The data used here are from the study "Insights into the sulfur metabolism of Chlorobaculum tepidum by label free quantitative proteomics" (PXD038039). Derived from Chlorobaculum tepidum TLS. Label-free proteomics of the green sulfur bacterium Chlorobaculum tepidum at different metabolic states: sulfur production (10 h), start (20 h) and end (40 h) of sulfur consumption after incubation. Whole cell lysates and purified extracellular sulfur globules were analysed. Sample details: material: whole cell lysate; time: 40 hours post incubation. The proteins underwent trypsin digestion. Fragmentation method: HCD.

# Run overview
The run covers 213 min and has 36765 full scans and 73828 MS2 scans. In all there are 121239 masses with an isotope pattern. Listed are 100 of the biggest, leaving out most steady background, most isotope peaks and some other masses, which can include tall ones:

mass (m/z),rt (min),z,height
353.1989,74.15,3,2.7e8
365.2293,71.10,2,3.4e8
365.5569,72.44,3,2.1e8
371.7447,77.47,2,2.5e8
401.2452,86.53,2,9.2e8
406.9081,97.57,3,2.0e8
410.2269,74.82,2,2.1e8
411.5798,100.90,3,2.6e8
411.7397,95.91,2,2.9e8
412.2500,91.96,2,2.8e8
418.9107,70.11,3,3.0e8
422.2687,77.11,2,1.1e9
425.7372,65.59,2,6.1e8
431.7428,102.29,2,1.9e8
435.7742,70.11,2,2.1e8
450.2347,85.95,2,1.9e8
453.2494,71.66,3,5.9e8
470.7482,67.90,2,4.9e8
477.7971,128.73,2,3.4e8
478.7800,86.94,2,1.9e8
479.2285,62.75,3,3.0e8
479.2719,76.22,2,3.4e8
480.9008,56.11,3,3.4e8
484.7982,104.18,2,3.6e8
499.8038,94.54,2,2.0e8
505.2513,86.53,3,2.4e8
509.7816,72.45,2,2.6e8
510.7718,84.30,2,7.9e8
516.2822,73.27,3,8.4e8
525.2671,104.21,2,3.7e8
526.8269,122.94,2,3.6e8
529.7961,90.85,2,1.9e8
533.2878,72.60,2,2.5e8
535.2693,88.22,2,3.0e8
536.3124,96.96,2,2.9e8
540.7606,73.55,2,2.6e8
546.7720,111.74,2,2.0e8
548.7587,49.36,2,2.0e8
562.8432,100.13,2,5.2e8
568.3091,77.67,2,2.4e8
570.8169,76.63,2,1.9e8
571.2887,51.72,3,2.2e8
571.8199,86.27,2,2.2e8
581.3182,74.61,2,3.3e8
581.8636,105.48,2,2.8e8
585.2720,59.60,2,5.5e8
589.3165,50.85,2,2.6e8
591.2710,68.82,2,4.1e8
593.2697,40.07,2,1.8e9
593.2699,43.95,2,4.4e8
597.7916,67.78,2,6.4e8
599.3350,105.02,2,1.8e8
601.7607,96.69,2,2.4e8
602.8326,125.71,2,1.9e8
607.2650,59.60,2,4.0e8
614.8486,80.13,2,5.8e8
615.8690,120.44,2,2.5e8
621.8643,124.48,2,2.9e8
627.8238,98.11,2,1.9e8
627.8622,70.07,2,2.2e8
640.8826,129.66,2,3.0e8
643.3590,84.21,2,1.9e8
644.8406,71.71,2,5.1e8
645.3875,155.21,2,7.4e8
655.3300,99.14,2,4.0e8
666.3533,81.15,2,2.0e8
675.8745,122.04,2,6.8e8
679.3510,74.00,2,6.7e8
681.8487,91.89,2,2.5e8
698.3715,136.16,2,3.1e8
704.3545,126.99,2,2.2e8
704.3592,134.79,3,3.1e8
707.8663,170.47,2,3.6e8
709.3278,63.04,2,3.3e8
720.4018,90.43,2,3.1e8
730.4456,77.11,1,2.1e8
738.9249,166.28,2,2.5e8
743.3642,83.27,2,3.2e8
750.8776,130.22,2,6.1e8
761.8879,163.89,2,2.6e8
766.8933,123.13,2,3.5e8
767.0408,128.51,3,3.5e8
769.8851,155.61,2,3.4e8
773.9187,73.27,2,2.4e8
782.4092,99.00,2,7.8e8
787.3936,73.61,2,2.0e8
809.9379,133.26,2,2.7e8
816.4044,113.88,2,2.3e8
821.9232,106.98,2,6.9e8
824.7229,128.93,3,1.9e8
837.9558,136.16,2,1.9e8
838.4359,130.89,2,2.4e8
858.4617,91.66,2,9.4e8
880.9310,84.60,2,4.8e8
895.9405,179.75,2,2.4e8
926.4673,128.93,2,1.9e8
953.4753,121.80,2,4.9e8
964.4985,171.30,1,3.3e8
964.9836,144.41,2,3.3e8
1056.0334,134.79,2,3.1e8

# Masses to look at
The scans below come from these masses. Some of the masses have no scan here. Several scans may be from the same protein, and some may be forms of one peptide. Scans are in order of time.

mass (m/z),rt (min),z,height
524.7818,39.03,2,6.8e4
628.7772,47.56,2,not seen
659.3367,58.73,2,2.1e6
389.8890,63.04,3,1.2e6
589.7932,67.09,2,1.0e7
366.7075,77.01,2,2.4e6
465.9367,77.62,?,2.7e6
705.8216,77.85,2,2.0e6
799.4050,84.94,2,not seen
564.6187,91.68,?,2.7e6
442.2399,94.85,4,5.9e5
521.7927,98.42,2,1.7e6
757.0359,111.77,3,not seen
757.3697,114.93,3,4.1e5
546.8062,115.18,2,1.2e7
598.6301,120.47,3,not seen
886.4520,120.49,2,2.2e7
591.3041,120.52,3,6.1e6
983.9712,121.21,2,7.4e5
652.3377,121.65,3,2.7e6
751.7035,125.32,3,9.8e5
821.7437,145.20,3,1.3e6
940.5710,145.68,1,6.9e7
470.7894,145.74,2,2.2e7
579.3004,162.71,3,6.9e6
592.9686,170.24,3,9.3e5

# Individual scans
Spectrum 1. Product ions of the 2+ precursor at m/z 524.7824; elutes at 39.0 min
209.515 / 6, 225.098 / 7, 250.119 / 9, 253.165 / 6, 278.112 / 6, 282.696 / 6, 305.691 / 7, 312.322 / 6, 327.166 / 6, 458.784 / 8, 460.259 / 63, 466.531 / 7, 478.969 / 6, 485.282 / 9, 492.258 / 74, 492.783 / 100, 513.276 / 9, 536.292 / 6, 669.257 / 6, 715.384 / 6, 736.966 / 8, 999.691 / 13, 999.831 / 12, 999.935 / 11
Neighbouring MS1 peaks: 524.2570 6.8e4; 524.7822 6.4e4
Putative peptide: LRQDM[Oxidation]TLR (prob. 40%)
Identified fragments: 253.165 b(2)-NH3, 485.282 a(4), 492.783 prec-CH4SO²⁺, 513.276 b(4), 536.292 y(4)

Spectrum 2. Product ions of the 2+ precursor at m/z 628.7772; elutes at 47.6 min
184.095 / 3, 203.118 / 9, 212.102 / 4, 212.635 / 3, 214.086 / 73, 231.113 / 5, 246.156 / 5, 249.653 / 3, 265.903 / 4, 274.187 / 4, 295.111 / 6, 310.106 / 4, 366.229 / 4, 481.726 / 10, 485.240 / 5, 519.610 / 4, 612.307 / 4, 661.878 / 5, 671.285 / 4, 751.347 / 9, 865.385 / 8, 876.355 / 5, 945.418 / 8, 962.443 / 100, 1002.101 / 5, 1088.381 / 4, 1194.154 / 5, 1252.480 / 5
Putative peptide: FM[Oxidation]PNNNYNAR (prob. 90%)
Identified fragments: 212.102 internal PN, 231.113 b(2)-CH4SO, 246.156 y(2), 295.111 b(2), 481.726 y(8)²⁺, 751.347 y(6), 865.385 y(7), 945.418 y(8)-NH3, 962.443 y(8)

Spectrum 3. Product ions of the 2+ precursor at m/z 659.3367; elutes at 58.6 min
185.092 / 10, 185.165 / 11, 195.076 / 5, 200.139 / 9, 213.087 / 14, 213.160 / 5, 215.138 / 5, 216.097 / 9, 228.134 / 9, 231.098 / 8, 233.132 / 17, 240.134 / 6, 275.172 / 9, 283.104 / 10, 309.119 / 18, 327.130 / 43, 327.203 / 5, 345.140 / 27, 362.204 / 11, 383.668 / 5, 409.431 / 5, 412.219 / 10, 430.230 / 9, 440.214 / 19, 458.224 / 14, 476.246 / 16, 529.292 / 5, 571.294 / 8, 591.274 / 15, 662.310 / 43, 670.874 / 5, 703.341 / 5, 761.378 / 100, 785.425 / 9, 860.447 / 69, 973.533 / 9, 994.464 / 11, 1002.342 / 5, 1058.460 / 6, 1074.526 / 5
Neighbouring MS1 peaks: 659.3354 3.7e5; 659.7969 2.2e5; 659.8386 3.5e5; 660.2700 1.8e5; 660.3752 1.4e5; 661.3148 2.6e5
Putative peptide: ETNLVVADNSGAK (prob. 99%)
Identified fragments: 185.165 internal LV-CO, 200.139 y(2)-H2O, 213.087 b(2)-H2O, 213.160 internal LV, 216.097 internal TN, 228.134 internal NL, 231.098 b(2), 275.172 y(3), 327.130 b(3)-H2O, 327.203 internal NLV, 345.140 b(3), 362.204 y(4), 430.230 a(4), 440.214 b(4)-H2O, 458.224 b(4), 476.246 y(5), 591.274 y(6), 662.310 y(7), 761.378 y(8), 860.447 y(9), 973.533 y(10)

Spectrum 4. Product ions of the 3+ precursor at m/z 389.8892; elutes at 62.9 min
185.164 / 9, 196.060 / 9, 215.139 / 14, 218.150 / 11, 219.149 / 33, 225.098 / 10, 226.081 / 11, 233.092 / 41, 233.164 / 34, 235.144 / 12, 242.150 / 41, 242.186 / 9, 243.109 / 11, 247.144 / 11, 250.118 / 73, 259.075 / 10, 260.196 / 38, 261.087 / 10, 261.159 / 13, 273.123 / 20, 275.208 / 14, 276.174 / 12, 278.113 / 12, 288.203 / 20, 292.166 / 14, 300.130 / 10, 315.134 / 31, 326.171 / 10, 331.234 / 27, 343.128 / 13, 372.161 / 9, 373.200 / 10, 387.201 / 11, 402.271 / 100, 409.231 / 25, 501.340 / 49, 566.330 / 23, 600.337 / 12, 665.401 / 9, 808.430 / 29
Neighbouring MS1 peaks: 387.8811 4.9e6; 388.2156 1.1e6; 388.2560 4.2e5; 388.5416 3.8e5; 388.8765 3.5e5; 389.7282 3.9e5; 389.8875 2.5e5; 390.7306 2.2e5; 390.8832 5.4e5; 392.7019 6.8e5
Putative peptide: LFVNQGAYKK (prob. 70%)
Identified fragments: 233.164 a(2), 261.159 b(2), 275.208 y(2), 566.330 y(5), 808.430 y(7)

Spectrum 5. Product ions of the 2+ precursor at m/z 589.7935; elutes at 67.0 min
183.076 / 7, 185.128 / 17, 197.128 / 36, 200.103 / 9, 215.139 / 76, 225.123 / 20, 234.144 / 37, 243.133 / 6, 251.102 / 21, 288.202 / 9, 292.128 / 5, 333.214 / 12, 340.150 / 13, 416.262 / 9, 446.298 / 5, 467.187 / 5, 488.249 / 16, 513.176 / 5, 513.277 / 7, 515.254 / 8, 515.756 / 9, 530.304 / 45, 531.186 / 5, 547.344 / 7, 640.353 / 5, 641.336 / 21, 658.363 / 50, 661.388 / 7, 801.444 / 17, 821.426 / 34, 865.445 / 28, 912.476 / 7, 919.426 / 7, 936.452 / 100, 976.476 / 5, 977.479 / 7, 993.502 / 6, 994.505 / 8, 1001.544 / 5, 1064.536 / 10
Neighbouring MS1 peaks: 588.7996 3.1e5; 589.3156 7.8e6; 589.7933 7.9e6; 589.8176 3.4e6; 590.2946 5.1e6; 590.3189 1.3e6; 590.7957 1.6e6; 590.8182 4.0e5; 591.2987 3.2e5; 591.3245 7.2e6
Putative peptide: EIDYQNQLR (prob. 99%)
Identified fragments: 215.139 a(2), 225.123 b(2)-H2O, 243.133 b(2), 288.202 y(2), 292.128 internal YQ, 340.150 b(3)-H2O, 416.262 y(3), 513.277 y(4)-NH3, 530.304 y(4), 641.336 y(5)-NH3, 658.363 y(5), 821.426 y(6), 919.426 y(7)-NH3, 936.452 y(7)
Another precursor seems to contribute: IAQGM[Oxidation]NTLVSK [z=2] - 185.128 b(2), 234.144 y(2), 333.214 y(3), 446.298 y(4), 547.344 y(5), 661.388 y(6), 865.445 y(8), 993.502 y(9), 1064.536 y(10)

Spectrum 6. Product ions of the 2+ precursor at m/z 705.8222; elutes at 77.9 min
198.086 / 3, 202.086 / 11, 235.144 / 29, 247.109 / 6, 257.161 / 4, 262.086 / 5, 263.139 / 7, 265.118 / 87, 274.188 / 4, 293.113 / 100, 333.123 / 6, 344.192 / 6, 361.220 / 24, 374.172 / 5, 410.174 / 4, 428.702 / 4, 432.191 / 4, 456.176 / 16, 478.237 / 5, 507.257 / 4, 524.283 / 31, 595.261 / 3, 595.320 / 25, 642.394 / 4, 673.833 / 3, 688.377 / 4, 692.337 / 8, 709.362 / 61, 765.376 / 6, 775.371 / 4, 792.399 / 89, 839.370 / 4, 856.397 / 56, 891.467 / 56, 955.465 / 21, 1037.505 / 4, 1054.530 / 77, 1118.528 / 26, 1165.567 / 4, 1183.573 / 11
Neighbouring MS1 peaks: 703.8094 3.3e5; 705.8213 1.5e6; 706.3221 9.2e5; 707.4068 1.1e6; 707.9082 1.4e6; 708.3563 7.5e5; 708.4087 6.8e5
Putative peptide: YEYVM[Oxidation]NAYSVR (prob. 99%)
Identified fragments: 235.144 internal YV-CO, 247.109 internal VM[Oxidation], 257.161 y(2)-NH3, 262.086 internal M[Oxidation]N, 263.139 internal YV, 265.118 a(2), 274.188 y(2), 293.113 b(2), 333.123 internal M[Oxidation]NA, 344.192 y(3)-NH3, 361.220 y(3), 410.174 internal YVM[Oxidation], 428.702 y(7)²⁺, 432.191 internal VM[Oxidation]NA, 456.176 b(3), 478.237 y(8)²⁺, 507.257 y(4)-NH3, 524.283 y(4), 595.320 y(5), 692.337 y(6)-NH3, 709.362 y(6), 792.399 y(7)-CH4SO, 839.370 y(7)-NH3, 856.397 y(7), 891.467 y(8)-CH4SO, 955.465 y(8), 1054.530 y(9)-CH4SO, 1118.528 y(9), 1183.573 y(10)-CH4SO

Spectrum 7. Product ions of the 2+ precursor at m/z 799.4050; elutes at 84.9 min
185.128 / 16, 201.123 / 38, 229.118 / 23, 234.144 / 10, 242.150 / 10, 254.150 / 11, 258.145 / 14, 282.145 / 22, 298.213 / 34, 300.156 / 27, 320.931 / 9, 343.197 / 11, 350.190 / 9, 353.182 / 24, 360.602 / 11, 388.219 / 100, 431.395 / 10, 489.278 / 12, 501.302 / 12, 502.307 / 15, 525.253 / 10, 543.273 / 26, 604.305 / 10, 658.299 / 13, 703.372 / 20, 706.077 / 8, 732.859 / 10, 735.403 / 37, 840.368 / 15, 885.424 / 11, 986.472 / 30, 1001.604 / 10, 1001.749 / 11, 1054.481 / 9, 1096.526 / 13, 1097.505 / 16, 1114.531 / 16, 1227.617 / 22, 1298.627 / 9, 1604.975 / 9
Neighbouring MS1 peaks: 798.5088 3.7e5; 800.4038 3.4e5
Putative peptide: EVAALQTNLDHMQK (prob. 99%)
Identified fragments: 185.128 internal AL, 201.123 a(2), 229.118 b(2), 242.150 internal LQ, 258.145 y(2)-NH3, 282.145 b(3)-H2O, 300.156 b(3), 343.197 internal LQT, 353.182 b(4)-H2O, 543.273 y(4), 658.299 y(5), 885.424 y(7), 986.472 y(8), 1096.526 y(9)-H2O, 1097.505 y(9)-NH3, 1114.531 y(9), 1227.617 y(10)

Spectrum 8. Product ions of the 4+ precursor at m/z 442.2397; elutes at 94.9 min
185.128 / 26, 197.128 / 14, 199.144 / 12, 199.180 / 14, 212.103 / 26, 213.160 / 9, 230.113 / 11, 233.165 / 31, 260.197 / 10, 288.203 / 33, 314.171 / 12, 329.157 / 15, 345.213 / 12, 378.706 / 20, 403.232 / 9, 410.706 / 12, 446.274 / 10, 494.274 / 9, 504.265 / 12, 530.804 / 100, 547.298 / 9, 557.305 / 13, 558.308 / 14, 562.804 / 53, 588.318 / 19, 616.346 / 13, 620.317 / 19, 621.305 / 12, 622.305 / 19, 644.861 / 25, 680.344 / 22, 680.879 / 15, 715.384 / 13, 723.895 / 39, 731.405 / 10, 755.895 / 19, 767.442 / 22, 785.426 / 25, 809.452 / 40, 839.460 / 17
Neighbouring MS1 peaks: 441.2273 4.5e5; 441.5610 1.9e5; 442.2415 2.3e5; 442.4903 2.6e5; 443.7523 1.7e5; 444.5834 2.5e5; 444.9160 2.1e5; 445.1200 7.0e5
Putative peptide: LAASALDHRPEVM[Oxidation]LAR (prob. 90%)
Identified fragments: 185.128 b(2), 494.274 y(8)²⁺, 504.265 y(13)³⁺, 530.804 y(9)-CH4SO²⁺, 562.804 y(9)²⁺, 588.318 y(5)-NH3, 620.317 y(10)²⁺, 723.895 y(13)-CH4SO²⁺, 755.895 y(13)²⁺, 767.442 y(7)-CH4SO

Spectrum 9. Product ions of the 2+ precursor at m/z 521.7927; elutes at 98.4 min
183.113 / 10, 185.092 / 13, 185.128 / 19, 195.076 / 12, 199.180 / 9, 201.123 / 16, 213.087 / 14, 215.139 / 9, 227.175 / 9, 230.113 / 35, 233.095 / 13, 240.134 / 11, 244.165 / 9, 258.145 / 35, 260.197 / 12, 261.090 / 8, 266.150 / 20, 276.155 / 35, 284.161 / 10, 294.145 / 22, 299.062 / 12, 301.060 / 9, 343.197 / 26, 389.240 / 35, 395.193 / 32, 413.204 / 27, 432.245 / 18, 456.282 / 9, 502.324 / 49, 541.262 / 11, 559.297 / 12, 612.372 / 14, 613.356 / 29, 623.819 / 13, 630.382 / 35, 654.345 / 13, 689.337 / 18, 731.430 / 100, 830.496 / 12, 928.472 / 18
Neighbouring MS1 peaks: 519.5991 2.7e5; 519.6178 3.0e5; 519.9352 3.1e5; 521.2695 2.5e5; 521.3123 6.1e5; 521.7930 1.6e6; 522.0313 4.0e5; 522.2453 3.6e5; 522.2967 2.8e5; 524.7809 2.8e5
Putative peptide: [Gln->pyro-Glu]-QSIDKVLEK (prob. 90%)
Identified fragments: 258.145 y(2)-H2O, 276.155 y(2), 284.161 a(3), 294.145 b(3)-H2O, 343.197 internal DKV, 389.240 y(3), 456.282 internal IDKV, 654.345 b(6), 731.430 y(6)

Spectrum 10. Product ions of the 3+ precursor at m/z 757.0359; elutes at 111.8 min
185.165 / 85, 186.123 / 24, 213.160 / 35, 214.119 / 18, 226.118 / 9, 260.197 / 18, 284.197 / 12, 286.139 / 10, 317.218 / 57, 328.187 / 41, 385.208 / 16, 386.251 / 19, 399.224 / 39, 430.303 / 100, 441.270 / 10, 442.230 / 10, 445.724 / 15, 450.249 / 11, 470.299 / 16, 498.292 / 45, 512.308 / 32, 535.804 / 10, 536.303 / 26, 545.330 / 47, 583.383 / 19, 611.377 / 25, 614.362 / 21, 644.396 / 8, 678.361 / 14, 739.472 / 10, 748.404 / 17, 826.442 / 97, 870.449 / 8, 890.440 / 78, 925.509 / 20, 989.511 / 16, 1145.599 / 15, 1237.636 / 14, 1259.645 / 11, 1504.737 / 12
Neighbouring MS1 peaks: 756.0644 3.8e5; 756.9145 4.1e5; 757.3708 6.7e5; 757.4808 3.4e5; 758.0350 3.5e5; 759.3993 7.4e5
Putative peptide: IVGSASWGSTNGYVPDLDKM[Oxidation]R (prob. 90%)
Identified fragments: 185.165 a(2), 213.160 b(2), 386.251 y(3)-CH4SO, 445.724 y(7)²⁺, 450.249 y(3), 614.362 y(5)-CH4SO, 678.361 y(5), 826.442 y(7)-CH4SO, 890.440 y(7), 925.509 y(8)-CH4SO, 989.511 y(8), 1145.599 y(10)-CH4SO, 1259.645 y(11)-CH4SO, 1504.737 y(14)-CH4SO

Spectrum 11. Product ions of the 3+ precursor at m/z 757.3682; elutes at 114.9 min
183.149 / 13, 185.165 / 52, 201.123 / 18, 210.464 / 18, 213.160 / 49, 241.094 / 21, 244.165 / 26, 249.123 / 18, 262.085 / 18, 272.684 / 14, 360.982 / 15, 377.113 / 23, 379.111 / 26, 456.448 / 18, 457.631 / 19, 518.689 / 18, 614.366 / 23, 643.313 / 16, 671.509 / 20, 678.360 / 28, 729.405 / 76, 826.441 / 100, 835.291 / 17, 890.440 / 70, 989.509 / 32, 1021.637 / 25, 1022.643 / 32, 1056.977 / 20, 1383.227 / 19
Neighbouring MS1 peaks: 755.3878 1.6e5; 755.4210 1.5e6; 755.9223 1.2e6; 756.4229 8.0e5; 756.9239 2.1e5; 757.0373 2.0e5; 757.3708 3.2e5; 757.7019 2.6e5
Putative peptide: IVGSASWGSTNGYVPDLDKM[Oxidation]R isolated at M+1 (prob. 55%)
Identified fragments: 185.165 a(2), 213.160 b(2), 614.366 y(5)-CH4SO, 678.360 y(5), 826.441 y(7)-CH4SO, 890.440 y(7), 989.509 y(8)

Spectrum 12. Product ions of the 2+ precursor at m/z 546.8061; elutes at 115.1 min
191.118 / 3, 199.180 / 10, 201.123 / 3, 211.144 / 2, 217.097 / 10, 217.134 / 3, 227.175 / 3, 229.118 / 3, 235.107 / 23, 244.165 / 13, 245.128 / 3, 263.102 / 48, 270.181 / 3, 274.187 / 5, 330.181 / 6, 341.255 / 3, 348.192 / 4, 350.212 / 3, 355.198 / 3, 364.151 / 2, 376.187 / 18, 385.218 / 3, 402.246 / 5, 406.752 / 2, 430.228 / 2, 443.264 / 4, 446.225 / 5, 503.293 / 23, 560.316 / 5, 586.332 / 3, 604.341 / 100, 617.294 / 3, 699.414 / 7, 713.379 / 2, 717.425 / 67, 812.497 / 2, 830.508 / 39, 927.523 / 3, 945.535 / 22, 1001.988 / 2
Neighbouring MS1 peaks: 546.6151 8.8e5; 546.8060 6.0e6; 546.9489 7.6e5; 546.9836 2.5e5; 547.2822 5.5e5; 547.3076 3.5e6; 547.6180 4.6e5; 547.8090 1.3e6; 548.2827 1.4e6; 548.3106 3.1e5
Putative peptide: FDLLTTQVR (prob. 99%)
Identified fragments: 199.180 internal LL-CO, 201.123 internal DL-CO, 227.175 internal LL, 229.118 internal DL, 235.107 a(2), 263.102 b(2), 274.187 y(2), 348.192 a(3), 350.212 y(6)-H2O²⁺, 376.187 b(3), 385.218 y(3)-NH3, 402.246 y(3), 406.752 y(7)-H2O²⁺, 430.228 internal TTQV, 503.293 y(4), 586.332 y(5)-H2O, 604.341 y(5), 699.414 y(6)-H2O, 717.425 y(6), 812.497 y(7)-H2O, 830.508 y(7), 927.523 y(8)-H2O, 945.535 y(8)

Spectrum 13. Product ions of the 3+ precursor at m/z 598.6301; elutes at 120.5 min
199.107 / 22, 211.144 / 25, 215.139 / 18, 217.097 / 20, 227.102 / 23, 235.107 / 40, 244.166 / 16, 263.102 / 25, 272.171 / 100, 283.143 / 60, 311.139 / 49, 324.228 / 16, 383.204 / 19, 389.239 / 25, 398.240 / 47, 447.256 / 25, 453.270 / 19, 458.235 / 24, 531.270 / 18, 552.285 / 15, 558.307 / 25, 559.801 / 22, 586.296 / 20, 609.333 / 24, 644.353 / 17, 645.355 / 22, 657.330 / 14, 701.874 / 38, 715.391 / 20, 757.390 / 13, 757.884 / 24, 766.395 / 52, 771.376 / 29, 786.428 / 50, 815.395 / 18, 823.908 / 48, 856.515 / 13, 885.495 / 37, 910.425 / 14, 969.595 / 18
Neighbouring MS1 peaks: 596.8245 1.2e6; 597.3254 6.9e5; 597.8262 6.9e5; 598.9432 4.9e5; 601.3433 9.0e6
Putative peptide: unassigned

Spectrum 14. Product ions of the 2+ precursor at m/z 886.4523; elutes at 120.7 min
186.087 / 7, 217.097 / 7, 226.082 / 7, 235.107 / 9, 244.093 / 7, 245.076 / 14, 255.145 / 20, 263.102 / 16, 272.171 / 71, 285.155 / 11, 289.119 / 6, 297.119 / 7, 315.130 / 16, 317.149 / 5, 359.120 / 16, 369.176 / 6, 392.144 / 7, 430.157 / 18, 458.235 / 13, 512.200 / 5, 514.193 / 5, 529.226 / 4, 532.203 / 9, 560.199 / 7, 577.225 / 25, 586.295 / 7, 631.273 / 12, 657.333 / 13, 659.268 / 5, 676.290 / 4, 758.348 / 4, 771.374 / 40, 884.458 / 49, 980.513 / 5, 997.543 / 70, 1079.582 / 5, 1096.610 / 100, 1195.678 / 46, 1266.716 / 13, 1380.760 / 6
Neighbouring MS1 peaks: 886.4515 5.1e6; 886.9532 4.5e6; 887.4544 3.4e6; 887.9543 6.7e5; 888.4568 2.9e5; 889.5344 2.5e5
Putative peptide: FDENAVVLLNAQGEPR (prob. 99%)
Identified fragments: 186.087 internal NA, 226.082 internal EN-H2O, 235.107 a(2), 244.093 internal EN, 245.076 internal DE, 255.145 y(2)-NH3, 263.102 b(2), 272.171 y(2), 285.155 internal NAV, 297.119 internal ENA-H2O, 315.130 internal ENA, 359.120 internal DEN, 392.144 b(3), 430.157 internal DENA, 458.235 y(4), 560.199 b(5)-NH3, 577.225 b(5), 586.295 y(5), 657.333 y(6), 659.268 b(6)-NH3, 676.290 b(6), 771.374 y(7), 884.458 y(8), 980.513 y(9)-NH3, 997.543 y(9), 1079.582 y(10)-NH3, 1096.610 y(10), 1195.678 y(11), 1266.716 y(12), 1380.760 y(13)

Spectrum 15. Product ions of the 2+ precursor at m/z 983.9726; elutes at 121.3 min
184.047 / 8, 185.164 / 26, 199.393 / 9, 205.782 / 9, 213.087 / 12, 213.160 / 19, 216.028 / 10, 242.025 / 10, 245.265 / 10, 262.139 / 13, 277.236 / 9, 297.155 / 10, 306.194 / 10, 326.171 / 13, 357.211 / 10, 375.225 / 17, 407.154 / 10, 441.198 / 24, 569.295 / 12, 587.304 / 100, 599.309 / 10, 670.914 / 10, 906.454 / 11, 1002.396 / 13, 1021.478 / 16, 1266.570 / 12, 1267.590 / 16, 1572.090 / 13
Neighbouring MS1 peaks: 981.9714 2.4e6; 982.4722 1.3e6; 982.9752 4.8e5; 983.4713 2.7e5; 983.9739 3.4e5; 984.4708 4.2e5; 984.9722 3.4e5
Putative peptide: IVGSASWGSTN[Deamidated]GYVPDLDK (prob. 90%)
Identified fragments: 185.164 a(2), 213.087 internal PD, 213.160 b(2), 262.139 y(2), 326.171 internal PDL, 357.211 b(4), 375.225 y(3), 441.198 internal PDLD, 569.295 y(5)-H2O, 587.304 y(5), 906.454 y(8), 1021.478 y(9), 1266.570 y(12)

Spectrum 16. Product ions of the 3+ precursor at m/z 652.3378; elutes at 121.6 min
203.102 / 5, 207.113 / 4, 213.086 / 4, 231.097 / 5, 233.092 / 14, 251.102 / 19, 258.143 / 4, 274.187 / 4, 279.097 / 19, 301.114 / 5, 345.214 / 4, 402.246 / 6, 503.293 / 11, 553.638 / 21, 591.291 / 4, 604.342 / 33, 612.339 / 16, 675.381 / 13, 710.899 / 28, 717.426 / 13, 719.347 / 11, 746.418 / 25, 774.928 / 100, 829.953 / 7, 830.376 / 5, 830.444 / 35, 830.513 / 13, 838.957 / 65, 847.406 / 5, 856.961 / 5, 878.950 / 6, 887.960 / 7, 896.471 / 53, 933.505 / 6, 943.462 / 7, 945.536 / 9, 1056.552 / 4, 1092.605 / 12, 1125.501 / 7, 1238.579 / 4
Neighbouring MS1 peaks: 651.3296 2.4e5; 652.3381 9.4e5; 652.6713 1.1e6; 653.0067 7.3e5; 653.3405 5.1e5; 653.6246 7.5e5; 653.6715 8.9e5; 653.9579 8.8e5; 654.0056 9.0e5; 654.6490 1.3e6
Compared with scan 12, the neutral mass is about 862.39 Da heavier. The peaks in common include that scan's y(2), y(3), y(4), y(5), y(6), y(7) and y(8). Shifted by that mass: that scan's b(2) to 1125.501 (b(10) here), b(3) to 1238.579 (b(11) here).
Putative peptide: YDQGAATRFDLLTTQVR (prob. 99%)
Identified fragments: 203.102 internal TT, 251.102 a(2), 274.187 y(2), 279.097 b(2), 301.114 internal DQG, 402.246 y(3), 503.293 y(4), 604.342 y(5), 675.381 y(11)²⁺, 710.899 y(12)²⁺, 717.426 y(6), 746.418 y(13)²⁺, 774.928 y(14)²⁺, 829.953 y(15)-H2O²⁺, 830.444 y(15)-NH3²⁺, 830.513 y(7), 838.957 y(15)²⁺, 887.960 y(16)-NH3²⁺, 896.471 y(16)²⁺, 945.536 y(8), 1092.605 y(9), 1125.501 b(10), 1238.579 b(11)

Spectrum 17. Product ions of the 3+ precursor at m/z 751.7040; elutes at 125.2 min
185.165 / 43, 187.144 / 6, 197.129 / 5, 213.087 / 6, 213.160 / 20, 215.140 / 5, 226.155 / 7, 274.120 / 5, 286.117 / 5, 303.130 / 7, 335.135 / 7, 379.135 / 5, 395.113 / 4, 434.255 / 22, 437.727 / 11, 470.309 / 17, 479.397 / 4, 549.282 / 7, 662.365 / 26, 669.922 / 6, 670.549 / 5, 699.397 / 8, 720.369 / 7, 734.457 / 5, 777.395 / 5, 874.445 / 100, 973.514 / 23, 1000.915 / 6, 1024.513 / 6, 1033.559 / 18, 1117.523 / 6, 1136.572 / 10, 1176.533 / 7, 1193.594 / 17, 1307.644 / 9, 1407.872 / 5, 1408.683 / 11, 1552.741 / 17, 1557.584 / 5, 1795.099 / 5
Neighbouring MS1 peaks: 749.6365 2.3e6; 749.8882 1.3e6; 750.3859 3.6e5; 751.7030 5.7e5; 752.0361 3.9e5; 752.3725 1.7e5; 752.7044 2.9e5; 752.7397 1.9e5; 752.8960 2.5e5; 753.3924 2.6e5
Against scan 10, the neutral mass is about 16.00 Da lighter. Recurring here: scan 10's b(2). Moved by the same mass, divided by the ion's charge: scan 10's y(3) to 434.255, y(5) to 662.365, y(7) to 874.445, y(7)²⁺ to 437.727, y(8) to 973.514.
Putative peptide: IVGSASWGSTNGYVPDLDKMR (prob. 99%)
Identified fragments: 185.165 a(2), 197.129 internal VP, 213.087 internal PD, 213.160 b(2), 274.120 internal SW, 303.130 internal STN, 335.135 internal NGY, 434.255 y(3), 437.727 y(7)²⁺, 549.282 y(4), 662.365 y(5), 777.395 y(6), 874.445 y(7), 973.514 y(8), 1117.523 b(12), 1136.572 y(9), 1193.594 y(10), 1307.644 y(11), 1408.683 y(12), 1552.741 y(14)

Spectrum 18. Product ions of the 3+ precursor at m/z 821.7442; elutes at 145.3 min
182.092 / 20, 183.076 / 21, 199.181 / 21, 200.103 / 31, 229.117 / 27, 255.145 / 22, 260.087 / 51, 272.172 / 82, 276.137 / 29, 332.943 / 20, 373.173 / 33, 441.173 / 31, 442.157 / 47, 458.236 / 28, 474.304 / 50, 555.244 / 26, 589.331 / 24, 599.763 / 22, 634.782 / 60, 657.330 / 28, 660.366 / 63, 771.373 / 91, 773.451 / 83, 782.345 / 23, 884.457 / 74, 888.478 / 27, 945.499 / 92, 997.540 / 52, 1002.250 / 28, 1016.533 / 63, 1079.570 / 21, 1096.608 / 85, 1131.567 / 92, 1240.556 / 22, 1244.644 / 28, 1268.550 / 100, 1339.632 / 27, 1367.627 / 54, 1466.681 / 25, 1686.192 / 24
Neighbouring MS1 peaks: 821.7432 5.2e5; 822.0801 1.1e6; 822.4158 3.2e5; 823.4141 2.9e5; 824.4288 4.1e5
Against scan 14, the neutral mass is about 691.32 Da heavier. The peaks in common include scan 14's y(2), y(4), y(6), y(7), y(8), y(9) and y(10). Shifted by that mass: that scan's b(5) to 1268.550 (b(11) here), b(6) to 1367.627 (b(12) here).
Putative peptide: DGSYIRFDENAVVLLNAQGEPR (prob. 90%)
Identified fragments: 200.103 internal AQ, 255.145 y(2)-NH3, 260.087 b(3), 272.172 y(2), 458.236 y(4), 589.331 y(11)-H2O²⁺, 634.782 b(11)²⁺, 657.330 y(6), 771.373 y(7), 884.457 y(8), 997.540 y(9), 1096.608 y(10), 1240.556 a(11), 1268.550 b(11), 1339.632 a(12), 1367.627 b(12), 1466.681 b(13)

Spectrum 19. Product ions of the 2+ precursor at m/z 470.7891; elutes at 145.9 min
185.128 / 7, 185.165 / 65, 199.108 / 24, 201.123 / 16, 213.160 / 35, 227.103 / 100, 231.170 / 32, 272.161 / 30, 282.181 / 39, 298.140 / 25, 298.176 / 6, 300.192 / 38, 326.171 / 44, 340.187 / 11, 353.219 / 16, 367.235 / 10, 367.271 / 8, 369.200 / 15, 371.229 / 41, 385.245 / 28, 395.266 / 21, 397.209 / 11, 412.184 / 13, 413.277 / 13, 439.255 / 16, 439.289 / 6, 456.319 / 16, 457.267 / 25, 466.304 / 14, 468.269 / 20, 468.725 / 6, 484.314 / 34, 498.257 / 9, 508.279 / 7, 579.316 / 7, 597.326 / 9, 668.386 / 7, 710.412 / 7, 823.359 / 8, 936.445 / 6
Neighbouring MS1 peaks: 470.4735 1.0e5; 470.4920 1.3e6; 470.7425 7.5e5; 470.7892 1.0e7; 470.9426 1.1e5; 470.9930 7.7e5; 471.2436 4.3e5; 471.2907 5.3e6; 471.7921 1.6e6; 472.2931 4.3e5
Putative peptide: IVSLAPEVL (prob. 99%)
Identified fragments: 185.128 internal LA, 185.165 a(2), 199.108 internal PE-CO, 201.123 internal SL, 213.160 b(2), 227.103 internal PE, 231.170 y(2), 272.161 internal SLA, 282.181 b(3)-H2O, 298.140 internal APE, 300.192 b(3), 326.171 internal PEV, 371.229 internal VSLA, 395.266 b(4)-H2O, 397.209 internal APEV, 413.277 b(4), 439.255 y(4)-H2O, 456.319 a(5), 457.267 y(4), 466.304 b(5)-H2O, 484.314 b(5), 710.412 b(7)

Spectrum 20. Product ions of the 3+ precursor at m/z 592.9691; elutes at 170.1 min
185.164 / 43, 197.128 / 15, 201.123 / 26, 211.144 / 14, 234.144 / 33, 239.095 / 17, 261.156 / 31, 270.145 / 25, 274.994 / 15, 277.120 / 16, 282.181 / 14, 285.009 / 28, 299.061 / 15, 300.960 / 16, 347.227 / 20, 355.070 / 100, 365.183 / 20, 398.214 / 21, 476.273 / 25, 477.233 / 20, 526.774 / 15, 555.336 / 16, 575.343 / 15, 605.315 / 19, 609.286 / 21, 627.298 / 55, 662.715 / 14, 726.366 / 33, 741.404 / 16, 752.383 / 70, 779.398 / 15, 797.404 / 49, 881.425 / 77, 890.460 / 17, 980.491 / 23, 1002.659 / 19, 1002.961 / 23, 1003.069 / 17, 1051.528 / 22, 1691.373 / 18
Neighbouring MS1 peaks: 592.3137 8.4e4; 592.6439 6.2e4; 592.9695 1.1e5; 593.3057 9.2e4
Putative peptide: TPAIDEVAVEFEELSK (prob. 99%)
Identified fragments: 201.123 internal LS, 234.144 y(2), 270.145 b(3), 277.120 internal EF, 282.181 internal PAI, 347.227 y(3), 476.273 y(4), 605.315 y(5), 609.286 b(6)-H2O, 627.298 b(6), 726.366 b(7), 752.383 y(6), 779.398 b(8)-H2O, 797.404 b(8), 881.425 y(7), 980.491 y(8), 1051.528 y(9)

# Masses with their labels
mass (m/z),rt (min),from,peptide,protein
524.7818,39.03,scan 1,LRQDM[Oxidation]TLR (only a guess),"Outer membrane protein, putative (Q8KG61), if the peptide is right"
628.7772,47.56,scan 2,FM[Oxidation]PNNNYNAR,"Outer membrane protein, putative (Q8KG61)"
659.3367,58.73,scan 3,ETNLVVADNSGAK,rplN
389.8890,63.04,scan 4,LFVNQGAYKK (uncertain),"Uncharacterized protein (Q8KCR7), if the peptide is right"
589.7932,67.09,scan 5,EIDYQNQLR,"Outer membrane protein, putative (Q8KG61)"
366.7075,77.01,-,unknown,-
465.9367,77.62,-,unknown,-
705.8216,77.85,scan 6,YEYVM[Oxidation]NAYSVR,"Outer membrane protein, putative (Q8KG61)"
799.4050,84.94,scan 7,EVAALQTNLDHMQK,"Outer membrane protein, putative (Q8KG61)"
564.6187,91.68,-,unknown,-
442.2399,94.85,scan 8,LAASALDHRPEVM[Oxidation]LAR,"Outer membrane protein, putative (Q8KG61)"
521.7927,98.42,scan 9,[Gln->pyro-Glu]-QSIDKVLEK,Uncharacterized protein (Q8KCR7)
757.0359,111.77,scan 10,IVGSASWGSTNGYVPDLDKM[Oxidation]R,"Outer membrane protein, putative (Q8KG61)"
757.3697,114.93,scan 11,IVGSASWGSTNGYVPDLDKM[Oxidation]R isolated at M+1 (uncertain),"Outer membrane protein, putative (Q8KG61), if the peptide is right"
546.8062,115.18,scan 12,FDLLTTQVR,"Outer membrane protein, putative (Q8KG61)"
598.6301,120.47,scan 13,unknown,-
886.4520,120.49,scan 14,FDENAVVLLNAQGEPR,rplN
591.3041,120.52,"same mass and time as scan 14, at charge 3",FDENAVVLLNAQGEPR,rplN
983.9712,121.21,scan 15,IVGSASWGSTN[Deamidated]GYVPDLDK,"Outer membrane protein, putative (Q8KG61)"
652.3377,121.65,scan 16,YDQGAATRFDLLTTQVR,"Outer membrane protein, putative (Q8KG61)"
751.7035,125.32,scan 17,IVGSASWGSTNGYVPDLDKMR,"Outer membrane protein, putative (Q8KG61)"
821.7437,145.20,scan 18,DGSYIRFDENAVVLLNAQGEPR,rplN
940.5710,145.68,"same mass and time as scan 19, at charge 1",IVSLAPEVL,rplN
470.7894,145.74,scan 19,IVSLAPEVL,rplN
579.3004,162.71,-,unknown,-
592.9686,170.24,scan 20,TPAIDEVAVEFEELSK,Uncharacterized protein (Q8KCR7)

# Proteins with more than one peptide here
- Scans 2, 5, 6, 7, 8, 10, 12, 15, 16 and 17: 9 peptides of Outer membrane protein, putative (CT0107, Q8KG61). These scans cover residues 87-96, 158-171, 173-189, 197-205, 241-256, 277-297 and 409-419 of its 428 residues. Scans 1 and 11 may belong here too.
- Scans 3, 14, 18 and 19: 4 peptides of Large ribosomal subunit protein uL14 (rplN, Q8KAI2). These scans cover residues 5-17, 73-94 and 114-122 of its 122 residues.
- Scans 9 and 20: 2 peptides of Uncharacterized protein (CT1346, Q8KCR7). These scans cover residues 95-110 and 182-190 of its 191 residues. Scan 4 may belong here too.